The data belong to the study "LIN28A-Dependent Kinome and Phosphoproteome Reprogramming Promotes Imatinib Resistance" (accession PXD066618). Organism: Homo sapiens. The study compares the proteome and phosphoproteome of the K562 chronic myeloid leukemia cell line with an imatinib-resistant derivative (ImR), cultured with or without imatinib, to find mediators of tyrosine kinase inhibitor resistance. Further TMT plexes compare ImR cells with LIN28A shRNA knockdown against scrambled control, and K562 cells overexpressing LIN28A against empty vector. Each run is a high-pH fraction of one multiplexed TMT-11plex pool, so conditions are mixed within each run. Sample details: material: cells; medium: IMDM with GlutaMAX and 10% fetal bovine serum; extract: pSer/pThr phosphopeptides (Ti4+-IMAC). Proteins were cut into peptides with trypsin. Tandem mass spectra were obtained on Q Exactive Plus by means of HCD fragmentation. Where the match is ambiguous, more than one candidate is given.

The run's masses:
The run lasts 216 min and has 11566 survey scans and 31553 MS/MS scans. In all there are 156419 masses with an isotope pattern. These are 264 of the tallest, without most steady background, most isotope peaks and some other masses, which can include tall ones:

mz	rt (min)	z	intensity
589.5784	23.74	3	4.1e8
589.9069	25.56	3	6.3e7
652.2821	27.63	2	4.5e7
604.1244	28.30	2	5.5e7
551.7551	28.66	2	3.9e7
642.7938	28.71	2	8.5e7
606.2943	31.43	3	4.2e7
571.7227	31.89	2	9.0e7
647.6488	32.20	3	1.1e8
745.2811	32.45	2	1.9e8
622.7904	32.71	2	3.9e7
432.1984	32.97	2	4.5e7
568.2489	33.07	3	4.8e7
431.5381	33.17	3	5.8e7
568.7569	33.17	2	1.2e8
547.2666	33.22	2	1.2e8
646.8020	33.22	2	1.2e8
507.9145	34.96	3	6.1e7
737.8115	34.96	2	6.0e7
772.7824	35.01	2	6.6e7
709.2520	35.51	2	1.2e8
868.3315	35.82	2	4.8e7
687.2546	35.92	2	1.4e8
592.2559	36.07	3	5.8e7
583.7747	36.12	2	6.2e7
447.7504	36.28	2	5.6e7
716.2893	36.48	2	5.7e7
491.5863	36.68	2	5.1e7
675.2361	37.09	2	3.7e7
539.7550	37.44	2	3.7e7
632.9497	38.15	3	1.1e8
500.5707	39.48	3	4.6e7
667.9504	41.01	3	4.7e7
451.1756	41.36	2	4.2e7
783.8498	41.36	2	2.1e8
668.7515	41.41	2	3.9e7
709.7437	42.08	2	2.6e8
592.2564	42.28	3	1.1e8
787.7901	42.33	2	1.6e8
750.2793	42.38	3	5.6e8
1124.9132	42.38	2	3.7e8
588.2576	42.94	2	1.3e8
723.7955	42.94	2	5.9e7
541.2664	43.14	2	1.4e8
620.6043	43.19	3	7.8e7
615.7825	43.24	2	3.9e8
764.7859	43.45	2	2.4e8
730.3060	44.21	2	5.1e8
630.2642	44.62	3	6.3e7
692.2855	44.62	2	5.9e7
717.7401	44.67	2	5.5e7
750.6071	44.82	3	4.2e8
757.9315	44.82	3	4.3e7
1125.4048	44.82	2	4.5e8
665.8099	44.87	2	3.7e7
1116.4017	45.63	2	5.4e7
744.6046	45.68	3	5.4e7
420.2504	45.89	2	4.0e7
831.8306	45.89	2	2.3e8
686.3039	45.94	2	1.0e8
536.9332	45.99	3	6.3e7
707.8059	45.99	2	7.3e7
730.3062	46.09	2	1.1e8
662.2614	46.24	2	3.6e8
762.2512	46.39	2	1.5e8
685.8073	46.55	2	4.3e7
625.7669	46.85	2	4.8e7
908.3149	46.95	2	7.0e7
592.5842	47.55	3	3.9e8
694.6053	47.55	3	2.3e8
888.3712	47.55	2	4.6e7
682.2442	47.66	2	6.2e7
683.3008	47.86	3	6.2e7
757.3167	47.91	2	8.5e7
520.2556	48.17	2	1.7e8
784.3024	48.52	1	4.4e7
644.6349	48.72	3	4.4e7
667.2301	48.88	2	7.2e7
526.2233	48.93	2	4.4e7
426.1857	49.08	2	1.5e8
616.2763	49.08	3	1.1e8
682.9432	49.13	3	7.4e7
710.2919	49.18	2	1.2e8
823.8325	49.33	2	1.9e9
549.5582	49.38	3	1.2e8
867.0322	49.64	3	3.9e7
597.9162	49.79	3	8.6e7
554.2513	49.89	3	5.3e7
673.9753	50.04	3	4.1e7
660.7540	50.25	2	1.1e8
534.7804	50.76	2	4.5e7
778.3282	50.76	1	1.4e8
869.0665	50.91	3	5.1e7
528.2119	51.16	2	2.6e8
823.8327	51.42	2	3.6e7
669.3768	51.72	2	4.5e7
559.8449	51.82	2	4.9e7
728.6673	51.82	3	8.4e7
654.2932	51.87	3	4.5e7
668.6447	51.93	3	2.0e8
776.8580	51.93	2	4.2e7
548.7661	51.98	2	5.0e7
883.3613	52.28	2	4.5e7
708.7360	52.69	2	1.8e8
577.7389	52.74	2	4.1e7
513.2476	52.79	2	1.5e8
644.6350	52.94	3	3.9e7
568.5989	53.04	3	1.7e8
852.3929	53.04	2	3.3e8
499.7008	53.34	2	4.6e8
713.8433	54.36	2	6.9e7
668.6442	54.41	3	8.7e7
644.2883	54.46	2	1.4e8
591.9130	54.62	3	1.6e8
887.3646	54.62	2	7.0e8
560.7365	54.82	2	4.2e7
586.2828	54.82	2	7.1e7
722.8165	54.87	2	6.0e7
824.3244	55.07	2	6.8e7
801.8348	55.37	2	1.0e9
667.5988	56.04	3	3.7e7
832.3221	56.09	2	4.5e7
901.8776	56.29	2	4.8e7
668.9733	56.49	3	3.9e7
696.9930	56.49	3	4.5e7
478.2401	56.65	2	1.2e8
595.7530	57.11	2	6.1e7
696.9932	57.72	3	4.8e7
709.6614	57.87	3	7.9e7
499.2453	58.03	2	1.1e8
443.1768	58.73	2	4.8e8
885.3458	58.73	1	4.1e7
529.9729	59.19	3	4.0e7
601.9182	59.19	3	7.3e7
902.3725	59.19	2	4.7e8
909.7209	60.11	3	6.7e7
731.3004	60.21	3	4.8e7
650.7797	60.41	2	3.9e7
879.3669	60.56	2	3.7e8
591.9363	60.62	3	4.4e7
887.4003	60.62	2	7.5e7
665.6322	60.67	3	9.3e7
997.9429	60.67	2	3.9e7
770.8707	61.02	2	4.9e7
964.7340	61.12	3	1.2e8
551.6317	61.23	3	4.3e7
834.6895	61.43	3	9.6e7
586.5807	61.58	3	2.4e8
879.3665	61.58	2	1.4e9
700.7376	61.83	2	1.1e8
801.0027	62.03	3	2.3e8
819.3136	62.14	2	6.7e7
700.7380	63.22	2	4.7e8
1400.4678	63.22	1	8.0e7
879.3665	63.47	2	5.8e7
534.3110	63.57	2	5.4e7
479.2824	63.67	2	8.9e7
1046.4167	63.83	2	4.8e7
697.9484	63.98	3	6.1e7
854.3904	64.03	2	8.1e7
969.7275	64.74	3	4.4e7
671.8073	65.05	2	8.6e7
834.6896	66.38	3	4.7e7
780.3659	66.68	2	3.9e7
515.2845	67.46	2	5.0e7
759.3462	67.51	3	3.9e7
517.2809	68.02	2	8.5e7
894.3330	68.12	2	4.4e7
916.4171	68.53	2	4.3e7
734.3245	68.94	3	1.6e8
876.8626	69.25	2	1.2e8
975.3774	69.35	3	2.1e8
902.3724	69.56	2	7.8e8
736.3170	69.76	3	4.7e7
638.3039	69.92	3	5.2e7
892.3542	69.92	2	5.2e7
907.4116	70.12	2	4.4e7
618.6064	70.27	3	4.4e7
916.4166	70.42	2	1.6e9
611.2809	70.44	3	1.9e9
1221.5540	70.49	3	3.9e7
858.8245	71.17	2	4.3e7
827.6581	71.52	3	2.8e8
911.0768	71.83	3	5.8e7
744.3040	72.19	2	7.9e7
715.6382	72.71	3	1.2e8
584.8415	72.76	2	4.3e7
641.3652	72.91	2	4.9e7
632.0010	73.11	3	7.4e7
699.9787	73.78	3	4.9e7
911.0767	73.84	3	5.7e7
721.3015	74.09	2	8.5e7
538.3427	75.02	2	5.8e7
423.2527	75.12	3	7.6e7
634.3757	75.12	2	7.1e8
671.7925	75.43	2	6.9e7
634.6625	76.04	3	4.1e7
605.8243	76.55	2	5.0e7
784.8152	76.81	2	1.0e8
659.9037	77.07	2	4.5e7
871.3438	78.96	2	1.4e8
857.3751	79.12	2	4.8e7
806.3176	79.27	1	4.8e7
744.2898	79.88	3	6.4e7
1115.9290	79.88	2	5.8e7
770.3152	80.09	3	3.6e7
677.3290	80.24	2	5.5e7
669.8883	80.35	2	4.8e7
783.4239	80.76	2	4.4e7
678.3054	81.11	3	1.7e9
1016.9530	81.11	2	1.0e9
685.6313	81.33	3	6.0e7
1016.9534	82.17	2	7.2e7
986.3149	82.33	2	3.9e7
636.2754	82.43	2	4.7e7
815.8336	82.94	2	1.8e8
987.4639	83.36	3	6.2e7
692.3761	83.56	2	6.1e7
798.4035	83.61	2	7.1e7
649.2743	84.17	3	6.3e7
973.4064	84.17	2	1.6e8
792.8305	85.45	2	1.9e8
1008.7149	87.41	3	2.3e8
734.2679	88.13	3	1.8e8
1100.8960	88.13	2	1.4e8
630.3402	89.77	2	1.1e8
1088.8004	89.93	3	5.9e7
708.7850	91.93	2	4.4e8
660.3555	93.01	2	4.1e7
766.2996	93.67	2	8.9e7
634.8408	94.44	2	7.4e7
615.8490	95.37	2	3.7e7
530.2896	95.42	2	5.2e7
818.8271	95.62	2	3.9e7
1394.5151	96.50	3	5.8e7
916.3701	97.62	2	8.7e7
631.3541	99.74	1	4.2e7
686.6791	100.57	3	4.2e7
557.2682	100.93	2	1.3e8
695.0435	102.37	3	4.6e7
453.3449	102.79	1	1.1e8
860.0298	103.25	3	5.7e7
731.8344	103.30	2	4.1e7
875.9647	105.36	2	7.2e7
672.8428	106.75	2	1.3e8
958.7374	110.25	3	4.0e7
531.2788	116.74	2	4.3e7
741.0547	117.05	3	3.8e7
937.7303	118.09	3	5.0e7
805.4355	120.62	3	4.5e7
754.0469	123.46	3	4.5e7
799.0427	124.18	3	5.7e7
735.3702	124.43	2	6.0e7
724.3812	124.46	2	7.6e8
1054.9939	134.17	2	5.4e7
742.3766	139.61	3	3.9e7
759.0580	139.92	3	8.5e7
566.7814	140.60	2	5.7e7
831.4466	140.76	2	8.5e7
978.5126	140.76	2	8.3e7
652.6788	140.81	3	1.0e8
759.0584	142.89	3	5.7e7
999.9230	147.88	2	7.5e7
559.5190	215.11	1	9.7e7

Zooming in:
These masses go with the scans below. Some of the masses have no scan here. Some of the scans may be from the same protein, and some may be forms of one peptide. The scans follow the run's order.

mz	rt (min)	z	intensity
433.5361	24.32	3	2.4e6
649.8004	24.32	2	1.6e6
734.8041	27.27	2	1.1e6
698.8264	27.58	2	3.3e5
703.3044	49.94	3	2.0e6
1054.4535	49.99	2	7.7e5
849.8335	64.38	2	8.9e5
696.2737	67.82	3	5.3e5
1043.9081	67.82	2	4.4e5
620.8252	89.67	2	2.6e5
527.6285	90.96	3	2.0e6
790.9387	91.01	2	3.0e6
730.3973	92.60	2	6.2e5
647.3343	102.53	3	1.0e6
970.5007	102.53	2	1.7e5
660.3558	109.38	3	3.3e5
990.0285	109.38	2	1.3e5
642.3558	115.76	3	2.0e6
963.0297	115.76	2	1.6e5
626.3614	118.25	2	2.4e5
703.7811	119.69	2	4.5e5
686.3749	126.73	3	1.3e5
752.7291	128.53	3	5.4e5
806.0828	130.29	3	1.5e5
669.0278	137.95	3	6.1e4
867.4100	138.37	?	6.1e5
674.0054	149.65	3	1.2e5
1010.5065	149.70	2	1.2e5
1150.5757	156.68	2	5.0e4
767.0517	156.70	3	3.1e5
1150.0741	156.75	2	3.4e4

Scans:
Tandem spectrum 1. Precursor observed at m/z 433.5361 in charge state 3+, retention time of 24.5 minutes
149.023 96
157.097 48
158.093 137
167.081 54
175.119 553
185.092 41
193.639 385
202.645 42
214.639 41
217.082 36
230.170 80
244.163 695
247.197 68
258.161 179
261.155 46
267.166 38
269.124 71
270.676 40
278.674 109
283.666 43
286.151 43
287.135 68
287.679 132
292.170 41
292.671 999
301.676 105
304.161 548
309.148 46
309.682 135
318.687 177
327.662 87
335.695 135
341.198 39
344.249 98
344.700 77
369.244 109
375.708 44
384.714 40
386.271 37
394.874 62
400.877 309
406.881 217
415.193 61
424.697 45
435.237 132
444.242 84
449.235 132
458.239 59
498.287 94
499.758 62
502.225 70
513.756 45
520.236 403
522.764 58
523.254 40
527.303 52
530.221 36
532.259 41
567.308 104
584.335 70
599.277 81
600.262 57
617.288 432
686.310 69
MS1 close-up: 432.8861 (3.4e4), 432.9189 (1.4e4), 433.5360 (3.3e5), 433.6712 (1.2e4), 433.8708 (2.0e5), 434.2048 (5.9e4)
Candidates:
  (tmt)-RES(ph)PSEER (confidence 99%)
Fragment assignments: y1 = 175.119, y2 = 304.161, y4 = 520.236, y5 = 617.288, y5²⁺ = 309.148, b1 = 386.271, b1²⁺ = 193.639, b2²⁺ = 258.161, y1-NH3 = 158.093, y2-H2O = 286.151, y2-NH3 = 287.135, y3-H2O = 415.193, y4-H2O = 502.225, y5-H2O = 599.277, y5-NH3 = 600.262, y6-H3PO4 = 686.310, b2-NH3 = 498.287, b3-H3PO4 = 584.335, b3-H3PO4²⁺ = 292.671, b4-H3PO4²⁺ = 341.198, b5-H3PO4²⁺ = 384.714, b5-H2O²⁺ = 424.697, b6-H3PO4²⁺ = 449.235, b7-H3PO4²⁺ = 513.756, precursor-H3PO4³⁺ = 400.877, internal PS-CO = 157.097, internal PS-H2O = 167.081, internal PS = 185.092, internal SE = 217.082, whole tag = 230.170

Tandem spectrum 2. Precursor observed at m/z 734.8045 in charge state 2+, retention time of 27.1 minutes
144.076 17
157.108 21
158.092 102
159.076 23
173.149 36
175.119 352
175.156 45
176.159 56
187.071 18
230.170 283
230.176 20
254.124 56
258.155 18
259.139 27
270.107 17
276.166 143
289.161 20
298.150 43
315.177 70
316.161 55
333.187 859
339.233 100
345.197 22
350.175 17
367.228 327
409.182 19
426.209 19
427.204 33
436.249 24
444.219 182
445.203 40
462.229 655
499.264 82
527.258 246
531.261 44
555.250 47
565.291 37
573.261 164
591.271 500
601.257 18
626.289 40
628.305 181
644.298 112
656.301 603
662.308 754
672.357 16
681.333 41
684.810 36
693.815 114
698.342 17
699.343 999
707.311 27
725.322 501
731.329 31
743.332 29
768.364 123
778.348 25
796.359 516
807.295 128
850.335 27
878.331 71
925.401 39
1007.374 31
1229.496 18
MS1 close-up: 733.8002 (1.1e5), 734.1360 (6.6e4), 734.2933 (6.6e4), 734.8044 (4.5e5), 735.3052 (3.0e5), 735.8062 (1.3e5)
Candidates:
  (tmt)-HC(cam)EC(triox)AEEGTR (confidence 90%)
Fragment assignments: y1 = 175.119, y2 = 276.166, y3 = 333.187, y4 = 462.229, y5 = 591.271, y6 = 662.308, b1 = 367.228, b2 = 527.258, b3 = 656.301, b4 = 807.295, b5 = 878.331, b6 = 1007.374, y1-H2O = 157.108, y1-NH3 = 158.092, y2-H2O = 258.155, y2-NH3 = 259.139, y3-H2O = 315.177, y3-NH3 = 316.161, y4-H2O = 444.219, y4-NH3 = 445.203, y5-H2O = 573.261, y6-H2O = 644.298, a1 = 339.233, a2 = 499.264, a3 = 628.305, a5 = 850.335, internal GT = 159.076, internal EG = 187.071, whole tag = 230.170

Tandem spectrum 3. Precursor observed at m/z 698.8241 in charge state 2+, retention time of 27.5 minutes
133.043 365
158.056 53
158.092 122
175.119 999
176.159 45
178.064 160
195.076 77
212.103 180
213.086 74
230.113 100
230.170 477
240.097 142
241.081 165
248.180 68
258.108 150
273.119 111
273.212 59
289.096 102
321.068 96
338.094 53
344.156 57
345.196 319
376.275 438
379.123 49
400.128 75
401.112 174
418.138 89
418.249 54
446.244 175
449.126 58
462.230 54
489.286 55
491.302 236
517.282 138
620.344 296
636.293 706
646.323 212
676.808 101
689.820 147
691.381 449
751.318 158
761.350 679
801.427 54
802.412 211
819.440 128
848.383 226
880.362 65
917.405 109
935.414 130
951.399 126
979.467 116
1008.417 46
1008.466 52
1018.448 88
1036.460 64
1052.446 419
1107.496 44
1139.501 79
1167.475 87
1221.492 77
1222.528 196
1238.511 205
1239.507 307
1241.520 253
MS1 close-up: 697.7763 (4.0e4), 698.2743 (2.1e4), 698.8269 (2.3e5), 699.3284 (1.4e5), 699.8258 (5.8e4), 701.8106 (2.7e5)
Candidates:
  (tmt)-DTAEDSSTADR (confidence 99%)
Fragment assignments: y1 = 175.119, y4 = 462.230, y6 = 636.293, y7 = 751.318, y8 = 880.362, y9 = 951.399, y10 = 1052.446, b1 = 345.196, b2 = 446.244, b3 = 517.282, b4 = 646.323, b5 = 761.350, b6 = 848.383, b7 = 935.414, b8 = 1036.460, b9 = 1107.496, b10 = 1222.528, y1-NH3 = 158.092, y2-NH3 = 273.119, y3-NH3 = 344.156, b7-H2O = 917.405, b8-H2O = 1018.448, a2 = 418.249, a3 = 489.286, a8 = 1008.466, precursor-H2O²⁺ = 689.820, whole tag = 230.170

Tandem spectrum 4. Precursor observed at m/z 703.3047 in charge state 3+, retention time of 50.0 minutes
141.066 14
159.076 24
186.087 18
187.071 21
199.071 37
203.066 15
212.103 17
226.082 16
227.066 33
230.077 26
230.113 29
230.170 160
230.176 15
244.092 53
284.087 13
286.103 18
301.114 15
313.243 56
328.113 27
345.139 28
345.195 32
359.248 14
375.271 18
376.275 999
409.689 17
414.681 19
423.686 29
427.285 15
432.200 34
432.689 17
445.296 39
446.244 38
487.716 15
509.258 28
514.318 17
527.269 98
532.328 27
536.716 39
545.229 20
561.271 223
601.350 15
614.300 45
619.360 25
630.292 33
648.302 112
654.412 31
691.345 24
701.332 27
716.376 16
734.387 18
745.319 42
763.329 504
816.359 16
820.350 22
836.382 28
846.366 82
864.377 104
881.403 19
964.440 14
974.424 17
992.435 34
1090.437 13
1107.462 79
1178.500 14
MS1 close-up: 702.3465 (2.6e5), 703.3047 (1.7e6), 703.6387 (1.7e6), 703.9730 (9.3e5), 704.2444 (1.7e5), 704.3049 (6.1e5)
Candidates:
  (tmt)-DTDSDTQDANDSSC(triox)K(tmt) (confidence 90%)
Fragment assignments: y1 = 376.275, y2 = 527.269, y3 = 614.300, y4 = 701.332, y5 = 816.359, b1 = 345.195, b2 = 446.244, b3 = 561.271, b4 = 648.302, b5 = 763.329, b6 = 864.377, b7 = 992.435, b8 = 1107.462, b9 = 1178.500, y1-NH3 = 359.248, y2-H2O = 509.258, b4-H2O = 630.292, b5-H2O = 745.319, b6-H2O = 846.366, b7-H2O = 974.424, b8-NH3 = 1090.437, a6 = 836.382, a7 = 964.440, internal DA-CO = 159.076, internal AN = 186.087, internal DA = 187.071, internal DS = 203.066, internal TQ-H2O = 212.103, internal ND = 230.077, internal TQ = 230.113, internal QD = 244.092, internal DAN = 301.114, internal DTQ = 345.139, whole tag = 230.170

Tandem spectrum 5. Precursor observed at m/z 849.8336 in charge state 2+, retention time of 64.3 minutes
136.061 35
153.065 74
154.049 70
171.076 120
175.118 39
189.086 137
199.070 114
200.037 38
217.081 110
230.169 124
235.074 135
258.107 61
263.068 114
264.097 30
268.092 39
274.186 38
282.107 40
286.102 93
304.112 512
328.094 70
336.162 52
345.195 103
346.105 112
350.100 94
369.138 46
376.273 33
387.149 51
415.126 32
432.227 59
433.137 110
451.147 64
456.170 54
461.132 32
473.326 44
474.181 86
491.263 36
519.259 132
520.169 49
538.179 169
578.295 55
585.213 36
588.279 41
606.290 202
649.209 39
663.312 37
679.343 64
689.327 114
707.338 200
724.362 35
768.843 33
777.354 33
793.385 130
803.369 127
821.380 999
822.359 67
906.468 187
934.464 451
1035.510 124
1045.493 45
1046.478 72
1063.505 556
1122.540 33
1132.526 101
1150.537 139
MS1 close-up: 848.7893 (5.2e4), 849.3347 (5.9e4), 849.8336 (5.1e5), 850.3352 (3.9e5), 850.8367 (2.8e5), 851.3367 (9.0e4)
Candidates:
  (tmt)-DSSSTNLESM(ox)DT(ph)S (confidence 65%)
  (tmt)-DSSSTNLESM(ox)DTS(ph) (confidence 30%)
Fragment assignments for the first candidate: b1 = 345.195, b2 = 432.227, b3 = 519.259, b4 = 606.290, b5 = 707.338, b6 = 821.380, b7 = 934.464, b8 = 1063.505, b9 = 1150.537, y2-H3PO4 = 189.086, y3-H3PO4 = 304.112, y4-H3PO4 = 451.147, y5-H3PO4 = 538.179, b4-H2O = 588.279, b5-H2O = 689.327, b6-H2O = 803.369, b8-H2O = 1045.493, b8-NH3 = 1046.478, b9-H2O = 1132.526, a3 = 491.263, a4 = 578.295, a5 = 679.343, a6 = 793.385, a7 = 906.468, a8 = 1035.510, a9 = 1122.540, internal ES-H2O = 199.070, internal ES = 217.081, internal SM(ox) = 235.074, internal M(ox)D = 263.068, internal SM(ox)D = 350.100, whole tag = 230.169

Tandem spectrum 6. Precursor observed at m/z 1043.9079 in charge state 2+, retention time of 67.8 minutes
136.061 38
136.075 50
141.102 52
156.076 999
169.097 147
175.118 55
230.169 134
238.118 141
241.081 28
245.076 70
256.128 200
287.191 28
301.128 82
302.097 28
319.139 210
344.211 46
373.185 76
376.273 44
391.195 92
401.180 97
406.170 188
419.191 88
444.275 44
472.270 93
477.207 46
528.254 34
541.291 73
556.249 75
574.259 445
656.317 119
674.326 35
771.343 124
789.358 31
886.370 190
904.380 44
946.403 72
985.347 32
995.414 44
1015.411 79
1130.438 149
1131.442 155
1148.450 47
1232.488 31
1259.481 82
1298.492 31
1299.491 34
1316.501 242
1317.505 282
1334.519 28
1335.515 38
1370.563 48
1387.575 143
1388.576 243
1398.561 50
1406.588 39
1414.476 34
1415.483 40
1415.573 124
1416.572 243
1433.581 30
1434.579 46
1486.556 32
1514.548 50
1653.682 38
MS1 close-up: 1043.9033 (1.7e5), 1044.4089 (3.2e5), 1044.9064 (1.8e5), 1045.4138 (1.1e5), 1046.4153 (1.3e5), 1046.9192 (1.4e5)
Candidates:
  (tmt)-GGQS(ph)DDDEDEGVPASYH (confidence 99%)
Fragment assignments: y1 = 156.076, y2 = 319.139, y3 = 406.170, y4 = 477.207, y5 = 574.259, b1 = 287.191, b2 = 344.211, b3 = 472.270, b11 = 1414.476, y2-H2O = 301.128, y5-H2O = 556.249, b4-H3PO4 = 541.291, b5-H3PO4 = 656.317, b6-H3PO4 = 771.343, b7-H3PO4 = 886.370, b8-H3PO4 = 1015.411, b9-H3PO4 = 1130.438, b10-H3PO4 = 1259.481, b11-H3PO4 = 1316.501, b12-H3PO4 = 1415.573, a3 = 444.275, internal PA-CO = 141.102, internal PA = 169.097, internal PAS-H2O = 238.118, internal DE = 245.076, internal PAS = 256.128, internal DEG = 302.097, internal PASY = 419.191, immonium Y = 136.075, whole tag = 230.169, b9-H3PO4 isotope = 1131.442, b11-H3PO4 isotope = 1317.505, b11 isotope = 1415.483

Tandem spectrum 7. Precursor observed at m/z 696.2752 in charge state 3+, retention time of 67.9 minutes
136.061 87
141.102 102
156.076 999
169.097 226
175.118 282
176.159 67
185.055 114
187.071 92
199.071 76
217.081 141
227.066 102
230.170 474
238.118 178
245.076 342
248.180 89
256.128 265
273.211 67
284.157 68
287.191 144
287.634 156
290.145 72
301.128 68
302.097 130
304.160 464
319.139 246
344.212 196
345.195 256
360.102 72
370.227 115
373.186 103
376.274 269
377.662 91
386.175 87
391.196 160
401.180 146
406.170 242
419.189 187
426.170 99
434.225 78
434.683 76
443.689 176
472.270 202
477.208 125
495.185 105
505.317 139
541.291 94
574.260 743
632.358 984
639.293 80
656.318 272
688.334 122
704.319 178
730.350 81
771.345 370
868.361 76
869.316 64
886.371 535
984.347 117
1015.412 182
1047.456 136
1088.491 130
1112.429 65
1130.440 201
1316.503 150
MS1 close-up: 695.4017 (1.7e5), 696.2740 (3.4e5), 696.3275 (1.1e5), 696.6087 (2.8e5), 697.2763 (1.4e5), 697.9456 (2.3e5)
Same neutral mass as scan 6, at another charge and at about the same time. The peaks in common include that scan's b1, b2, b3, y1, y2, y3, y4 and y5.
Candidates:
  (tmt)-GGQS(ph)DDDEDEGVPASYH (confidence 99%)
Fragment assignments: y1 = 156.076, y2 = 319.139, y3 = 406.170, y4 = 477.208, y5 = 574.260, y5²⁺ = 287.634, y7 = 730.350, b1 = 287.191, b2 = 344.212, b3 = 472.270, b6 = 869.316, b7 = 984.347, y2-H2O = 301.128, b4-H3PO4 = 541.291, b5-H3PO4 = 656.318, b6-H3PO4 = 771.345, b7-H3PO4 = 886.371, b8-H3PO4 = 1015.412, b9-H3PO4 = 1130.440, b11-H3PO4 = 1316.503, internal PA-CO = 141.102, internal PA = 169.097, internal EG = 187.071, internal DE-CO = 217.081, internal DE-H2O = 227.066, internal PAS-H2O = 238.118, internal DE = 245.076, internal PAS = 256.128, internal DEG = 302.097, internal DDE = 360.102, internal PASY = 419.189, whole tag = 230.170

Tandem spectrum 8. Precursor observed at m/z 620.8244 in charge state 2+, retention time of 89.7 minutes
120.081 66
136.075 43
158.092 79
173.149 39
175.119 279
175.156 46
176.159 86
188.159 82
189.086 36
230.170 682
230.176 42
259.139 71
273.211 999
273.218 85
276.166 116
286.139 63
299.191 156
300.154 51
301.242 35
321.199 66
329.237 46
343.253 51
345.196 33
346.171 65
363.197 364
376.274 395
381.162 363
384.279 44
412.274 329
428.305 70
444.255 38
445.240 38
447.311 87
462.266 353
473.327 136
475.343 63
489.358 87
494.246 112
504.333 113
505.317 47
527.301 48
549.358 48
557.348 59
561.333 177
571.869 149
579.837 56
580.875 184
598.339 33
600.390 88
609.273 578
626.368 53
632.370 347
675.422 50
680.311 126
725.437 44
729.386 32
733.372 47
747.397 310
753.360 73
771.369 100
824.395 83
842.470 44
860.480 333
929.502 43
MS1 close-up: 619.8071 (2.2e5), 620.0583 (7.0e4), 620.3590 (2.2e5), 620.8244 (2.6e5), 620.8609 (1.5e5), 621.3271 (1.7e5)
Candidates:
  (tmt)-C(triox)LDAVVSTR (confidence 90%)
Fragment assignments: y1 = 175.119, y2 = 276.166, y3 = 363.197, y4 = 462.266, y5 = 561.333, y6 = 632.370, y7 = 747.397, y8 = 860.480, b1 = 381.162, b2 = 494.246, b3 = 609.273, b4 = 680.311, y1-NH3 = 158.092, y2-NH3 = 259.139, y3-NH3 = 346.171, y4-H2O = 444.255, y4-NH3 = 445.240, y7-H2O = 729.386, y8-H2O = 842.470, internal ST = 189.086, internal DAV = 286.139, internal LDA = 300.154, whole tag = 230.170

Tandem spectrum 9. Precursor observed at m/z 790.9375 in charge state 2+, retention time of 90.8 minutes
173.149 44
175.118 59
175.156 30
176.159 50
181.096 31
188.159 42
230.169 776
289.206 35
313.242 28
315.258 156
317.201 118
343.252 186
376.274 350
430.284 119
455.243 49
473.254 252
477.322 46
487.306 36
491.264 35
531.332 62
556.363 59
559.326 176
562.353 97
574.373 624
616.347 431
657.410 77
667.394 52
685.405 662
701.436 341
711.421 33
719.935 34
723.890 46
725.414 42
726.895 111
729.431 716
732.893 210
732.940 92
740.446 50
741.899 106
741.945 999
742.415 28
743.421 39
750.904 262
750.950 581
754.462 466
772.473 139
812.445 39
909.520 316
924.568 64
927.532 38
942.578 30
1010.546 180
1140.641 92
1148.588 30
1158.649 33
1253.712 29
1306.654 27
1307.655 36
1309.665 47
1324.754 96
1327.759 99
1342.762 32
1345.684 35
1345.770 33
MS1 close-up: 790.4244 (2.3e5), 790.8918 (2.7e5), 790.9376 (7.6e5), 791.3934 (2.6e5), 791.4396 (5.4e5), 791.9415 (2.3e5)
Candidates:
  (tmt)-ISEGLPT(ph)PTK(tmt) (confidence 99%)
Fragment assignments: y1 = 376.274, y2 = 477.322, y3 = 574.373, b1 = 343.252, b2 = 430.284, b3 = 559.326, b4 = 616.347, b5 = 729.431, y3-H2O = 556.363, y4-H3PO4 = 657.410, y5-H3PO4 = 754.462, y7-H3PO4 = 924.568, y9-H3PO4 = 1140.641, b5-H2O = 711.421, b7-H3PO4 = 909.520, a1 = 315.258, a3 = 531.332, a5 = 701.436, precursor-H3PO4²⁺ = 741.945, whole tag = 230.169

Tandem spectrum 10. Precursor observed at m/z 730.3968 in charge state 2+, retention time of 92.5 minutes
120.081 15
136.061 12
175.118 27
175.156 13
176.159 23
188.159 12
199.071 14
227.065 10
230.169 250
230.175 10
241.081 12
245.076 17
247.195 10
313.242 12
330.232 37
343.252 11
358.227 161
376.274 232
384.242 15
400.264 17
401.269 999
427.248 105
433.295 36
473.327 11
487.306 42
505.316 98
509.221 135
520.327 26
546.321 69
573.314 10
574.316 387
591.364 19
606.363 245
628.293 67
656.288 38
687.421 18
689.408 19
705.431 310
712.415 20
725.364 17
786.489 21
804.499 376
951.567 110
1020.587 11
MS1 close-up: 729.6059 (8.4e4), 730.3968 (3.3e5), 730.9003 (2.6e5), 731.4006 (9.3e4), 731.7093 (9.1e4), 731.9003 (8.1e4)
Candidates:
  (tmt)-QC(triox)FVVTEK(tmt) (confidence 90%)
Fragment assignments: y1 = 376.274, y2 = 505.316, y3 = 606.363, y4 = 705.431, y5 = 804.499, y6 = 951.567, b1 = 358.227, b2 = 509.221, b3 = 656.288, y2-H2O = 487.306, y4-H2O = 687.421, y5-H2O = 786.489, a1 = 330.232, a3 = 628.293, immonium F = 120.081, whole tag = 230.169

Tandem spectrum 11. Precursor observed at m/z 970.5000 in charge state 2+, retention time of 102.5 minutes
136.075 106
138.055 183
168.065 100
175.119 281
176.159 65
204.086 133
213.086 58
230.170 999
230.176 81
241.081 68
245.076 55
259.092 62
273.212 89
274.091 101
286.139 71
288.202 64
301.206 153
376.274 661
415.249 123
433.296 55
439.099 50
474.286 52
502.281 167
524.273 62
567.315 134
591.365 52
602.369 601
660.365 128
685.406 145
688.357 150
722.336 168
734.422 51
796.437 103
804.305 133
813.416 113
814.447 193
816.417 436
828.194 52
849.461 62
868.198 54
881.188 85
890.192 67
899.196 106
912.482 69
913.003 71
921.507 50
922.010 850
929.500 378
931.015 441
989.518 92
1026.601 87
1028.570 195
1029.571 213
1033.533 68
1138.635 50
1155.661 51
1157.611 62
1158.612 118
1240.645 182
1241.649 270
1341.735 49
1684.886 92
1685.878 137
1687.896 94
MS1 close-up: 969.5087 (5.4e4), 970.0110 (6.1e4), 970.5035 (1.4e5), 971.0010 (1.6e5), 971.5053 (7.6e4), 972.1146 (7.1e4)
Candidates:
  (tmt)-ANSWQLVET(ph)PEK(tmt) (confidence 99%)
Fragment assignments: y1 = 376.274, y3 = 602.369, b1 = 301.206, b2 = 415.249, b3 = 502.281, b4 = 688.357, b5 = 816.417, b6 = 929.500, b7 = 1028.570, b8 = 1157.611, y4-H3PO4 = 685.406, y5-H3PO4 = 814.447, y7-H3PO4 = 1026.601, b6-NH3 = 912.482, b9-H3PO4 = 1240.645, a1 = 273.212, a3 = 474.286, a4 = 660.365, precursor-H3PO4²⁺ = 921.507, whole tag = 230.170, b7 isotope = 1029.571, b9-H3PO4 isotope = 1241.649

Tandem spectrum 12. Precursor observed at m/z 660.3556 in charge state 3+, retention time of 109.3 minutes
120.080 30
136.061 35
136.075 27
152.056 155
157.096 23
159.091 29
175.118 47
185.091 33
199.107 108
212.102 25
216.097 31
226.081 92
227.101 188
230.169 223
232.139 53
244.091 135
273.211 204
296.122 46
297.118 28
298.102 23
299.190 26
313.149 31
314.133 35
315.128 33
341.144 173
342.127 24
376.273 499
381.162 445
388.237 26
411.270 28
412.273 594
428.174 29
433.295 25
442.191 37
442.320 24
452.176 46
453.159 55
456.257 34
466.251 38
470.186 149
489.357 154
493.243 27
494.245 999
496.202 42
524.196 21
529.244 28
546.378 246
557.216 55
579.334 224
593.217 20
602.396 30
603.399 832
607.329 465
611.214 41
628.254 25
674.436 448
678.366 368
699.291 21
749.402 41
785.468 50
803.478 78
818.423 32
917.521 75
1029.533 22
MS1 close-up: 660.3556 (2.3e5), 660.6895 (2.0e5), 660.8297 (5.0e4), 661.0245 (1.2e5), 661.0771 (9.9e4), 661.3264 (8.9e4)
Candidates:
  (tmt)-C(triox)LLAASPENEAGGLK(tmt) (confidence 90%)
Fragment assignments: y1 = 376.273, y2 = 489.357, y3 = 546.378, y4 = 603.399, y5 = 674.436, y6 = 803.478, y7 = 917.521, b1 = 381.162, b2 = 494.245, b3 = 607.329, b4 = 678.366, b5 = 749.402, y6-H2O = 785.468, y8-NH3 = 1029.533, b6-H2O = 818.423, a2 = 466.251, a3 = 579.334, internal SP-CO = 157.096, internal SP = 185.091, internal PE-CO = 199.107, internal EN-CO = 216.097, internal EN-H2O = 226.081, internal PE = 227.101, internal EN = 244.091, internal SPE-H2O = 296.122, internal NEA-H2O = 297.118, internal SPE = 314.133, internal NEA = 315.128, internal PEN = 341.144, internal SPEN = 428.174, internal PENE = 470.186, whole tag = 230.169

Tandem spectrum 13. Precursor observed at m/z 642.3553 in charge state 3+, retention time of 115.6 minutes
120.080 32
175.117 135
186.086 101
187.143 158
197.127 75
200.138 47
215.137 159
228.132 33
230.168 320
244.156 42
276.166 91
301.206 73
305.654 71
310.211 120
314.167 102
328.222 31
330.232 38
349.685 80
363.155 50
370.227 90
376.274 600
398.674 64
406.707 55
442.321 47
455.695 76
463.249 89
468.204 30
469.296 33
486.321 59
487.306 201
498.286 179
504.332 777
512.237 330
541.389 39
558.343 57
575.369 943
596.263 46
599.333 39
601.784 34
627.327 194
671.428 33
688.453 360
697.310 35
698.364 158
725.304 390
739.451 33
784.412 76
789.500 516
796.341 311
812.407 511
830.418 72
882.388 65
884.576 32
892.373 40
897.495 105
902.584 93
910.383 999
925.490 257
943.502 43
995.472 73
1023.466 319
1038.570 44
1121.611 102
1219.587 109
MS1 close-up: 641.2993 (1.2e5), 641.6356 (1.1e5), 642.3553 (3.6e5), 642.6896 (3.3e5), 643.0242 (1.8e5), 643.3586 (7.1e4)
Candidates:
  (tmt)-AS(ph)QEANLLTLAQK(tmt) (confidence 99%)
Fragment assignments: y1 = 376.274, y2 = 504.332, y3 = 575.369, y4 = 688.453, y5 = 789.500, y6 = 902.584, b1 = 301.206, b2 = 468.204, b3 = 596.263, b4 = 725.304, b5 = 796.341, b6 = 910.383, b7 = 1023.466, y2-H2O = 486.321, y2-NH3 = 487.306, y2-NH3²⁺ = 244.156, y3-NH3 = 558.343, y4-NH3 = 671.428, y6-H2O = 884.576, b2-H3PO4 = 370.227, b3-H3PO4 = 498.286, b4-H3PO4 = 627.327, b5-H3PO4 = 698.364, b6-H3PO4 = 812.407, b6-H2O = 892.373, b7-H3PO4 = 925.490, b8-H3PO4 = 1038.570, b9-H2O = 1219.587, a4 = 697.310, a6 = 882.388, a7 = 995.472, internal AN = 186.086, internal LT-CO = 187.143, internal LT-H2O = 197.127, internal NL-CO = 200.138, internal LT = 215.137, internal NL = 228.132, internal LLT-H2O = 310.211, internal LLT = 328.222, whole tag = 230.168

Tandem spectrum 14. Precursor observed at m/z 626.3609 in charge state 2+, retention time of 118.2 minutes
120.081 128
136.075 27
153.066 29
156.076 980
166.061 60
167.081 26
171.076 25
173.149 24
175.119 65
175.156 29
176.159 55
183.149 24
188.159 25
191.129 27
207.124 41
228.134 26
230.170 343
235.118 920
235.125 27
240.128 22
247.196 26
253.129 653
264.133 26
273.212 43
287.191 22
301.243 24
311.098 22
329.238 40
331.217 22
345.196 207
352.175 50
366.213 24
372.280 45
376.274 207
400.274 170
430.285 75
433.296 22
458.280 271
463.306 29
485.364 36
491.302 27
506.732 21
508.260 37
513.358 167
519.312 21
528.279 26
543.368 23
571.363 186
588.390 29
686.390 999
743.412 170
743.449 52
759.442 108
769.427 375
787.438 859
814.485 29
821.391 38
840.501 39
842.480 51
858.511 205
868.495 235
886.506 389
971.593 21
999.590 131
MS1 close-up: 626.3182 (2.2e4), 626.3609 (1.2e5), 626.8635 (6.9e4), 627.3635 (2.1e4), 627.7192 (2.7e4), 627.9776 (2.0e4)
Candidates:
  (tmt)-DLLDTVLPH (confidence 99%)
Fragment assignments: y1 = 156.076, y2 = 253.129, y3 = 366.213, b1 = 345.196, b2 = 458.280, b3 = 571.363, b4 = 686.390, b5 = 787.438, b6 = 886.506, b7 = 999.590, y2-H2O = 235.118, b5-H2O = 769.427, b6-H2O = 868.495, a2 = 430.285, a3 = 543.368, a5 = 759.442, a6 = 858.511, a7 = 971.593, whole tag = 230.170

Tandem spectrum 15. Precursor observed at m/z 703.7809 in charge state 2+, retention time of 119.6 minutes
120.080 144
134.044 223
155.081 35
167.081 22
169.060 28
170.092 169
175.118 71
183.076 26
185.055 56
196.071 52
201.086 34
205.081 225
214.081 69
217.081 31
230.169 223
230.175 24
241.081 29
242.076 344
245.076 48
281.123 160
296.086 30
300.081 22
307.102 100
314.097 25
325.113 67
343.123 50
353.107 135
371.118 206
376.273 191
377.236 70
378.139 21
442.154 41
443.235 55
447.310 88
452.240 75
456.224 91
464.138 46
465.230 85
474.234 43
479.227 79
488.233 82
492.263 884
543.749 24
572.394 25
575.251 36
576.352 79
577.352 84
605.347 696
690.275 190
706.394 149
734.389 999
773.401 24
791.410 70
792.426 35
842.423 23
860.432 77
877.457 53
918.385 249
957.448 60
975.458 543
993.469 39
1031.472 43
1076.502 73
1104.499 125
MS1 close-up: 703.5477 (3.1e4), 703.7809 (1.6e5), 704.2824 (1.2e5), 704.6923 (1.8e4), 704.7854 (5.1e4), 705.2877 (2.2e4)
Candidates:
  (tmt)-FDIEGS(ph)DEAD (confidence 99%)
Fragment assignments: y1 = 134.044, y2 = 205.081, b1 = 377.236, b2 = 492.263, b3 = 605.347, b4 = 734.389, b5 = 791.410, b5-H2O = 773.401, b6-H3PO4 = 860.432, b7-H3PO4 = 975.458, b8-H3PO4 = 1104.499, a3 = 577.352, a4 = 706.394, internal EA-H2O = 183.076, internal EA = 201.086, internal DE-CO = 217.081, internal DE = 245.076, immonium F = 120.080, whole tag = 230.169

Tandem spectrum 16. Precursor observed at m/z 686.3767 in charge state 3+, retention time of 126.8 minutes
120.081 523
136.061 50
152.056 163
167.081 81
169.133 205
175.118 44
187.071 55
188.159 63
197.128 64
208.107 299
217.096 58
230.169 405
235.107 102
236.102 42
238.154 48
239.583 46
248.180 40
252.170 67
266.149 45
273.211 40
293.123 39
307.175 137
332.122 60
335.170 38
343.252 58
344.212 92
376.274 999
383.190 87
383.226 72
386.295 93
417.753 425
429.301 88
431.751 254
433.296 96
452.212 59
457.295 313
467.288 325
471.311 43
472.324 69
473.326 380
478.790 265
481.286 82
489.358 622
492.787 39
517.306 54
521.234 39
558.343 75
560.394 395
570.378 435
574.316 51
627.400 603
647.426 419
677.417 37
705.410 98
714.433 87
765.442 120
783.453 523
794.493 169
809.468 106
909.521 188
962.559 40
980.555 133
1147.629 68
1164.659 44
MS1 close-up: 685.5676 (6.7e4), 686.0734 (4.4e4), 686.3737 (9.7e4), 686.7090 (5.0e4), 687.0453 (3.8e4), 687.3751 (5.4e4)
Candidates:
  (tmt)-NIIGSS(ph)PVADFSAIK(tmt) (confidence 98%)
Fragment assignments: y1 = 376.274, y2 = 489.358, y3 = 560.394, y4 = 647.426, y5 = 794.493, y6 = 909.521, y7 = 980.555, b1 = 344.212, b2 = 457.295, b3 = 570.378, b4 = 627.400, b5 = 714.433, b6-H3PO4 = 783.453, a2 = 429.301, internal PV-CO = 169.133, internal AD = 187.071, internal PV = 197.128, internal FS-H2O = 217.096, internal FS = 235.107, internal PVAD = 383.190, immonium F = 120.081, whole tag = 230.169

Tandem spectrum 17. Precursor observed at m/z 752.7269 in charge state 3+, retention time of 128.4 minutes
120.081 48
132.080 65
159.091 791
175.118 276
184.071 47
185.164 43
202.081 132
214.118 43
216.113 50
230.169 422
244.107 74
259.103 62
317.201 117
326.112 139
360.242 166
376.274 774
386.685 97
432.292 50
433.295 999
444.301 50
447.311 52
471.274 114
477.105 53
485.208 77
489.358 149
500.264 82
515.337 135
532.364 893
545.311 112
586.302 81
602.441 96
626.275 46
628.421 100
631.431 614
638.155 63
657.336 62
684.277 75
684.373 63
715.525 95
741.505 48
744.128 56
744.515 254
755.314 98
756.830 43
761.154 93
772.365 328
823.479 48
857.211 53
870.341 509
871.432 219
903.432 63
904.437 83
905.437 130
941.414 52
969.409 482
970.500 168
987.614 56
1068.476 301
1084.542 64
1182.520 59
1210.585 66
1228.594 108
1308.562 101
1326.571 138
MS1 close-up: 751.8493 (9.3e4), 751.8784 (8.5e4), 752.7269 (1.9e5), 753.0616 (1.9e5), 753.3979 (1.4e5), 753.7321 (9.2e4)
Candidates:
  (tmt)-S(ph)ATDADVVNSGWLVVGK(tmt) (confidence 65%)
  (tmt)-SAT(ph)DADVVNSGWLVVGK(tmt) (confidence 35%)
Fragment assignments for the first candidate: y1 = 376.274, y2 = 433.295, y3 = 532.364, y4 = 631.431, y5 = 744.515, y7 = 987.614, b4 = 684.277, b5 = 755.314, b6 = 870.341, b7 = 969.409, b8 = 1068.476, b9 = 1182.520, b11 = 1326.571, y3-NH3 = 515.337, b3-H3PO4 = 471.274, b4-H3PO4 = 586.302, b5-H3PO4 = 657.336, b6-H3PO4 = 772.365, b7-H3PO4 = 871.432, b8-H3PO4 = 970.500, b9-H3PO4 = 1084.542, b11-H3PO4 = 1228.594, b11-H2O = 1308.562, a7 = 941.414, internal NS-H2O = 184.071, internal NS = 202.081, internal VN = 214.118, internal GW-CO = 216.113, internal GW = 244.107, internal NSG = 259.103, immonium W = 159.091, whole tag = 230.169

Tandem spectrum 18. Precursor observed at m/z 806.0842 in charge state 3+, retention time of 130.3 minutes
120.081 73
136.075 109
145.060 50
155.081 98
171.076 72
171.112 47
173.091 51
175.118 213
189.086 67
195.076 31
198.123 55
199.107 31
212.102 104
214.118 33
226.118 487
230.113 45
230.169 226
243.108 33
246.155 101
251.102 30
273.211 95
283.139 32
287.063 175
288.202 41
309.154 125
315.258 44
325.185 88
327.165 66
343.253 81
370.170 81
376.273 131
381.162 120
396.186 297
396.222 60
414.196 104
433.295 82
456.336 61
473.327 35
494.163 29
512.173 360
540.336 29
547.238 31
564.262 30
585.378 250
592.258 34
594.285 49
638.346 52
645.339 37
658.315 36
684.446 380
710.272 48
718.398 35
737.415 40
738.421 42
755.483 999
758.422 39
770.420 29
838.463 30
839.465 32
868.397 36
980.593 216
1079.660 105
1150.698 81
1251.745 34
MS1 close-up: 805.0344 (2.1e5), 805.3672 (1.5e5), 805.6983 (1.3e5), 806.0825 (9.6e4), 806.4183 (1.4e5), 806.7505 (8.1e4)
Candidates:
  (tmt)-IIEVAPQVATQNVNPTPGAT(ph)S (confidence 90%)
  (tmt)-IIEVAPQVATQNVNPTPGATS(ph) (confidence 5%)
Fragment assignments for the first candidate: y2 = 287.063, y5 = 512.173, y7 = 710.272, b1 = 343.253, b2 = 456.336, b3 = 585.378, b4 = 684.446, b5 = 755.483, b7 = 980.593, b8 = 1079.660, b9 = 1150.698, b10 = 1251.745, y2-H3PO4 = 189.086, y5-H3PO4 = 414.196, y5-H2O = 494.163, a1 = 315.258, internal PG = 155.081, internal VA = 171.112, internal AT = 173.091, internal PQ-CO = 198.123, internal PT = 199.107, internal NP = 212.102, internal NV = 214.118, internal PQ = 226.118, internal TQ = 230.113, internal QN = 243.108, internal PQV = 325.185, internal TPGA = 327.165, internal VAPQ = 396.222, whole tag = 230.169

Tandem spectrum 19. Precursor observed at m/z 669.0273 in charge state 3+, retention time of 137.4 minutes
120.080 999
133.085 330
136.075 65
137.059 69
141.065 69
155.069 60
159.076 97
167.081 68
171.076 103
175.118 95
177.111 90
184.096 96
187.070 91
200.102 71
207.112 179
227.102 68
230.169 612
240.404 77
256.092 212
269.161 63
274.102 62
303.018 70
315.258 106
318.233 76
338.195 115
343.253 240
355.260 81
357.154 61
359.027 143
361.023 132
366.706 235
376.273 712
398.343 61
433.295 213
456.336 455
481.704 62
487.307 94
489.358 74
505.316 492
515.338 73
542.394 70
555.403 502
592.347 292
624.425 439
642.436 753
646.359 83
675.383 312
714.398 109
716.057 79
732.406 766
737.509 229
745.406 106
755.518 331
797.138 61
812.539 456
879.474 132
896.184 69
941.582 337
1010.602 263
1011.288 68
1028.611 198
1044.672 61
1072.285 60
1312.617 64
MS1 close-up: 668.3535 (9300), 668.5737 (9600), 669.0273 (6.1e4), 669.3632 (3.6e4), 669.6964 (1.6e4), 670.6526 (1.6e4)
Candidates:
  (tmt)-ILVSIGESFGT(ph)SEK(tmt) (confidence 95%)
Fragment assignments: y1 = 376.273, y2 = 505.316, y3 = 592.347, b1 = 343.253, b2 = 456.336, b3 = 555.403, b4 = 642.436, b5 = 755.518, b6 = 812.539, b7 = 941.582, b8 = 1028.611, y2-H2O = 487.307, y4-H3PO4 = 675.383, y4-H3PO4²⁺ = 338.195, y5-H3PO4 = 732.406, y5-H3PO4²⁺ = 366.706, y6-H3PO4 = 879.474, b4-H2O = 624.425, b5-H2O = 737.509, b8-H2O = 1010.602, a1 = 315.258, internal GE-CO = 159.076, internal GE = 187.070, internal GES-H2O = 256.092, internal GES = 274.102, immonium F = 120.080, whole tag = 230.169

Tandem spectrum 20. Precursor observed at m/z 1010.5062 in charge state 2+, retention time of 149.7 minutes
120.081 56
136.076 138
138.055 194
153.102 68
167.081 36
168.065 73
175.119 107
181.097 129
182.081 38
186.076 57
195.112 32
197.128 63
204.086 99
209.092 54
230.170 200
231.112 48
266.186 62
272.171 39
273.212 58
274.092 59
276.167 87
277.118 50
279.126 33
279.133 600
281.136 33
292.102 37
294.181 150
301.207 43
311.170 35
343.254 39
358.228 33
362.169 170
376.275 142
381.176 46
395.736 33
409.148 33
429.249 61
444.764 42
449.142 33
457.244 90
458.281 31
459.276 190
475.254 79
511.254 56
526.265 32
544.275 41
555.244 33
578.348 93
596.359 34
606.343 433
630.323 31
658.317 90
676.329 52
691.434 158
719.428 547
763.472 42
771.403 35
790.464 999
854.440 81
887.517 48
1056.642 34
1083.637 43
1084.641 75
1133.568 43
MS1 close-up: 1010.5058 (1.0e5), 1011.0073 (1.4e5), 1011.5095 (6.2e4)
Candidates:
  (tmt)-AGTFIAPPVYSNIT(ph)PY (confidence 98%)
Fragment assignments: y1 = 182.081, y2 = 279.133, b1 = 301.207, b2 = 358.228, b3 = 459.276, b4 = 606.343, b5 = 719.428, b6 = 790.464, b7 = 887.517, b9 = 1083.637, y3-H3PO4 = 362.169, y4-H3PO4 = 475.254, y6-H3PO4 = 676.329, a1 = 273.212, a4 = 578.348, a5 = 691.434, internal PP = 195.112, internal PV = 197.128, internal PPV = 294.181, internal NIT(ph) = 409.148, internal FIAP = 429.249, internal PPVY = 457.244, internal PPVYS = 544.275, internal PPVYSN = 658.317, immonium F = 120.081, immonium Y = 136.076, whole tag = 230.170

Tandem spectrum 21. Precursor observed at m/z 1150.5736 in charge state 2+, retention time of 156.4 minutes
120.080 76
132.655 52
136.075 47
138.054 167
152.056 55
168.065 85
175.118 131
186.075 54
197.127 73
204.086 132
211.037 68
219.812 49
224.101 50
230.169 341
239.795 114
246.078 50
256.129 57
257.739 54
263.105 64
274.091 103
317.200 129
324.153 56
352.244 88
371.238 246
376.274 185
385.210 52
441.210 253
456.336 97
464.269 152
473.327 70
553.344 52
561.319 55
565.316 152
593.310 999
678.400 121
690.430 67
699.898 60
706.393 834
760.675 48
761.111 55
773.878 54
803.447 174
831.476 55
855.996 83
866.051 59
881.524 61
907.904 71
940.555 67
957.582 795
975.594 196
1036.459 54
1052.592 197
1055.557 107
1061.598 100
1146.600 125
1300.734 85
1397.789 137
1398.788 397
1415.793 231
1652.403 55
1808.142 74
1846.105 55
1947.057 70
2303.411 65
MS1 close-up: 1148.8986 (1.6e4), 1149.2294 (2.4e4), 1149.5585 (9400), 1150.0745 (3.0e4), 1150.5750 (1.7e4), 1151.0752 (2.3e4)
Candidates:
  (tmt)-SFELPPYT(ph)PPPILS(ph)PVR with an M+1 precursor (confidence 90%)
Fragment assignments: y1 = 175.118, y3 = 371.238, y9 = 1055.557, b1 = 317.200, b2 = 464.269, b3 = 593.310, b4 = 706.393, b5 = 803.447, y5-H3PO4 = 553.344, y9-H3PO4 = 957.582, b8-H3PO4 = 1146.600, a3 = 565.316, a4 = 678.400, internal PV = 197.127, immonium F = 120.080, immonium Y = 136.075, whole tag = 230.169

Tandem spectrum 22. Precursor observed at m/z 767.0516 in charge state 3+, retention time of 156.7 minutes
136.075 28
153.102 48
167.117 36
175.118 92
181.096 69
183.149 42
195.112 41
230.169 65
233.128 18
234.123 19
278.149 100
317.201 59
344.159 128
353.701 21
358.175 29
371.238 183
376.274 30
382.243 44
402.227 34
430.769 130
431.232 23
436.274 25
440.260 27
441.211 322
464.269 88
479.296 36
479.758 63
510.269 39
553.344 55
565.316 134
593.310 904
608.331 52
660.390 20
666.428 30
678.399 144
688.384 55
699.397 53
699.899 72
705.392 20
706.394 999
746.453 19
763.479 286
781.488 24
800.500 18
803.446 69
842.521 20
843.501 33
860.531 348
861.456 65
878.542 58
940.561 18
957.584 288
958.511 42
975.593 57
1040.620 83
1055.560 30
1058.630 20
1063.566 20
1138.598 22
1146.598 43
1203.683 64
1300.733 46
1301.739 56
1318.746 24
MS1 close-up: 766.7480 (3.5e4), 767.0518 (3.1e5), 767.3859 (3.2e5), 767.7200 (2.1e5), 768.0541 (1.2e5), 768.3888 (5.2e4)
Candidates:
  (tmt)-SFELPPYT(ph)PPPILS(ph)PVR (confidence 99%)
Fragment assignments: y1 = 175.118, y3 = 371.238, y7 = 861.456, y7²⁺ = 431.232, y8 = 958.511, y8²⁺ = 479.758, y9 = 1055.560, b1 = 317.201, b2 = 464.269, b3 = 593.310, b4 = 706.394, b5 = 803.446, b7 = 1063.566, y4-H3PO4 = 440.260, y5-H3PO4 = 553.344, y6-H3PO4 = 666.428, y7-H3PO4 = 763.479, y7-H3PO4²⁺ = 382.243, y8-H3PO4 = 860.531, y8-H3PO4²⁺ = 430.769, y9-H3PO4 = 957.584, y9-H3PO4²⁺ = 479.296, y10-H3PO4 = 1138.598, b4-H2O = 688.384, b8-H3PO4 = 1146.598, a2 = 436.274, a3 = 565.316, a4 = 678.399, internal PP-CO = 167.117, internal PP = 195.112, internal PPY = 358.175, immonium Y = 136.075, whole tag = 230.169

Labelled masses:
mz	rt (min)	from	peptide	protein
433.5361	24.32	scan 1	(tmt)-RES(ph)PSEER	MIDEAS
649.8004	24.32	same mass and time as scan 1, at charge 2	(tmt)-RES(ph)PSEER	MIDEAS
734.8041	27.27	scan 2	(tmt)-HC(cam)EC(triox)AEEGTR	CAND1
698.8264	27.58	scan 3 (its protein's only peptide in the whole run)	(tmt)-DTAEDSSTADR	SCYL1 (rests on one peptide)
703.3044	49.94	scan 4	(tmt)-DTDSDTQDANDSSC(triox)K(tmt)	DLGAP4
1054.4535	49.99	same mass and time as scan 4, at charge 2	(tmt)-DTDSDTQDANDSSC(triox)K(tmt)	DLGAP4
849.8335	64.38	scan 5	(tmt)-DSSSTNLESM(ox)DT(ph)S (site uncertain)	CAND1
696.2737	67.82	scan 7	(tmt)-GGQS(ph)DDDEDEGVPASYH	GBF1
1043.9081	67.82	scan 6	(tmt)-GGQS(ph)DDDEDEGVPASYH	GBF1
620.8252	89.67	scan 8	(tmt)-C(triox)LDAVVSTR	CAND1
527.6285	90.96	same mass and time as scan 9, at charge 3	(tmt)-ISEGLPT(ph)PTK(tmt)	RB1
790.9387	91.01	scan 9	(tmt)-ISEGLPT(ph)PTK(tmt)	RB1
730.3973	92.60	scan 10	(tmt)-QC(triox)FVVTEK(tmt)	RBM28
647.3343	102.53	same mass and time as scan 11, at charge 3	(tmt)-ANSWQLVET(ph)PEK(tmt)	DLGAP4
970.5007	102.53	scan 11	(tmt)-ANSWQLVET(ph)PEK(tmt)	DLGAP4
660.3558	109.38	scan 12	(tmt)-C(triox)LLAASPENEAGGLK(tmt)	RBM28
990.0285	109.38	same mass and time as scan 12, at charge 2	(tmt)-C(triox)LLAASPENEAGGLK(tmt)	RBM28
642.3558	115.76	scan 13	(tmt)-AS(ph)QEANLLTLAQK(tmt)	MIDEAS
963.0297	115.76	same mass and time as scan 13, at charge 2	(tmt)-AS(ph)QEANLLTLAQK(tmt)	MIDEAS
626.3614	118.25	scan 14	(tmt)-DLLDTVLPH	CAND1
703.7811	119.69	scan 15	(tmt)-FDIEGS(ph)DEAD	RB1
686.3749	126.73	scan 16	(tmt)-NIIGSS(ph)PVADFSAIK(tmt)	EPS15
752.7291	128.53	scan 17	(tmt)-S(ph)ATDADVVNSGWLVVGK(tmt) (site uncertain)	GBF1
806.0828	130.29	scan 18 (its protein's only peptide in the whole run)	(tmt)-IIEVAPQVATQNVNPTPGAT(ph)S (site uncertain)	SEPHS1 (rests on one peptide)
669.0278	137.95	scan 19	(tmt)-ILVSIGESFGT(ph)SEK(tmt)	RB1
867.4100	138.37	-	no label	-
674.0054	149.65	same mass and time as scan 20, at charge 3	(tmt)-AGTFIAPPVYSNIT(ph)PY	MIDEAS
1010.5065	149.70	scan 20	(tmt)-AGTFIAPPVYSNIT(ph)PY	MIDEAS
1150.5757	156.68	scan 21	(tmt)-SFELPPYT(ph)PPPILS(ph)PVR with an M+1 precursor	MIDEAS
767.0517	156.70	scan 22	(tmt)-SFELPPYT(ph)PPPILS(ph)PVR	MIDEAS
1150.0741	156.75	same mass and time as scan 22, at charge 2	(tmt)-SFELPPYT(ph)PPPILS(ph)PVR	MIDEAS

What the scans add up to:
- Scans 1, 13, 20, 21 and 22: 4 peptides of Mitotic deacetylase-associated SANT domain protein (MIDEAS, Q6PJG2). These scans cover residues 460-472, 615-630, 648-664 and 921-928 of its 1045 residues.
- Scans 2, 5, 8 and 14: 4 peptides of Cullin-associated NEDD8-dissociated protein 1 (CAND1, Q86VP6). These scans cover residues 356-364, 939-948, 1043-1051 and 1218-1230 of its 1230 residues.
- Scans 4 and 11: 2 peptides of Disks large-associated protein 4 (DLGAP4, Q9Y2H0). These scans cover residues 713-727 and 907-918 of its 992 residues.
- Scans 6, 7 and 17: 2 peptides of Golgi-specific brefeldin A-resistance guanine nucleotide exchange factor 1 (GBF1, Q92538). These scans cover residues 1336-1352 and 1473-1489 of its 1860 residues.
- Scans 9, 15 and 19: 3 peptides of Retinoblastoma-associated protein (RB1, P06400). These scans cover residues 815-824, 831-844 and 877-886 of its 928 residues.
- Scans 10 and 12: 2 peptides of RNA-binding protein 28 (RBM28, Q9NW13). These scans cover residues 32-39 and 392-406 of its 759 residues.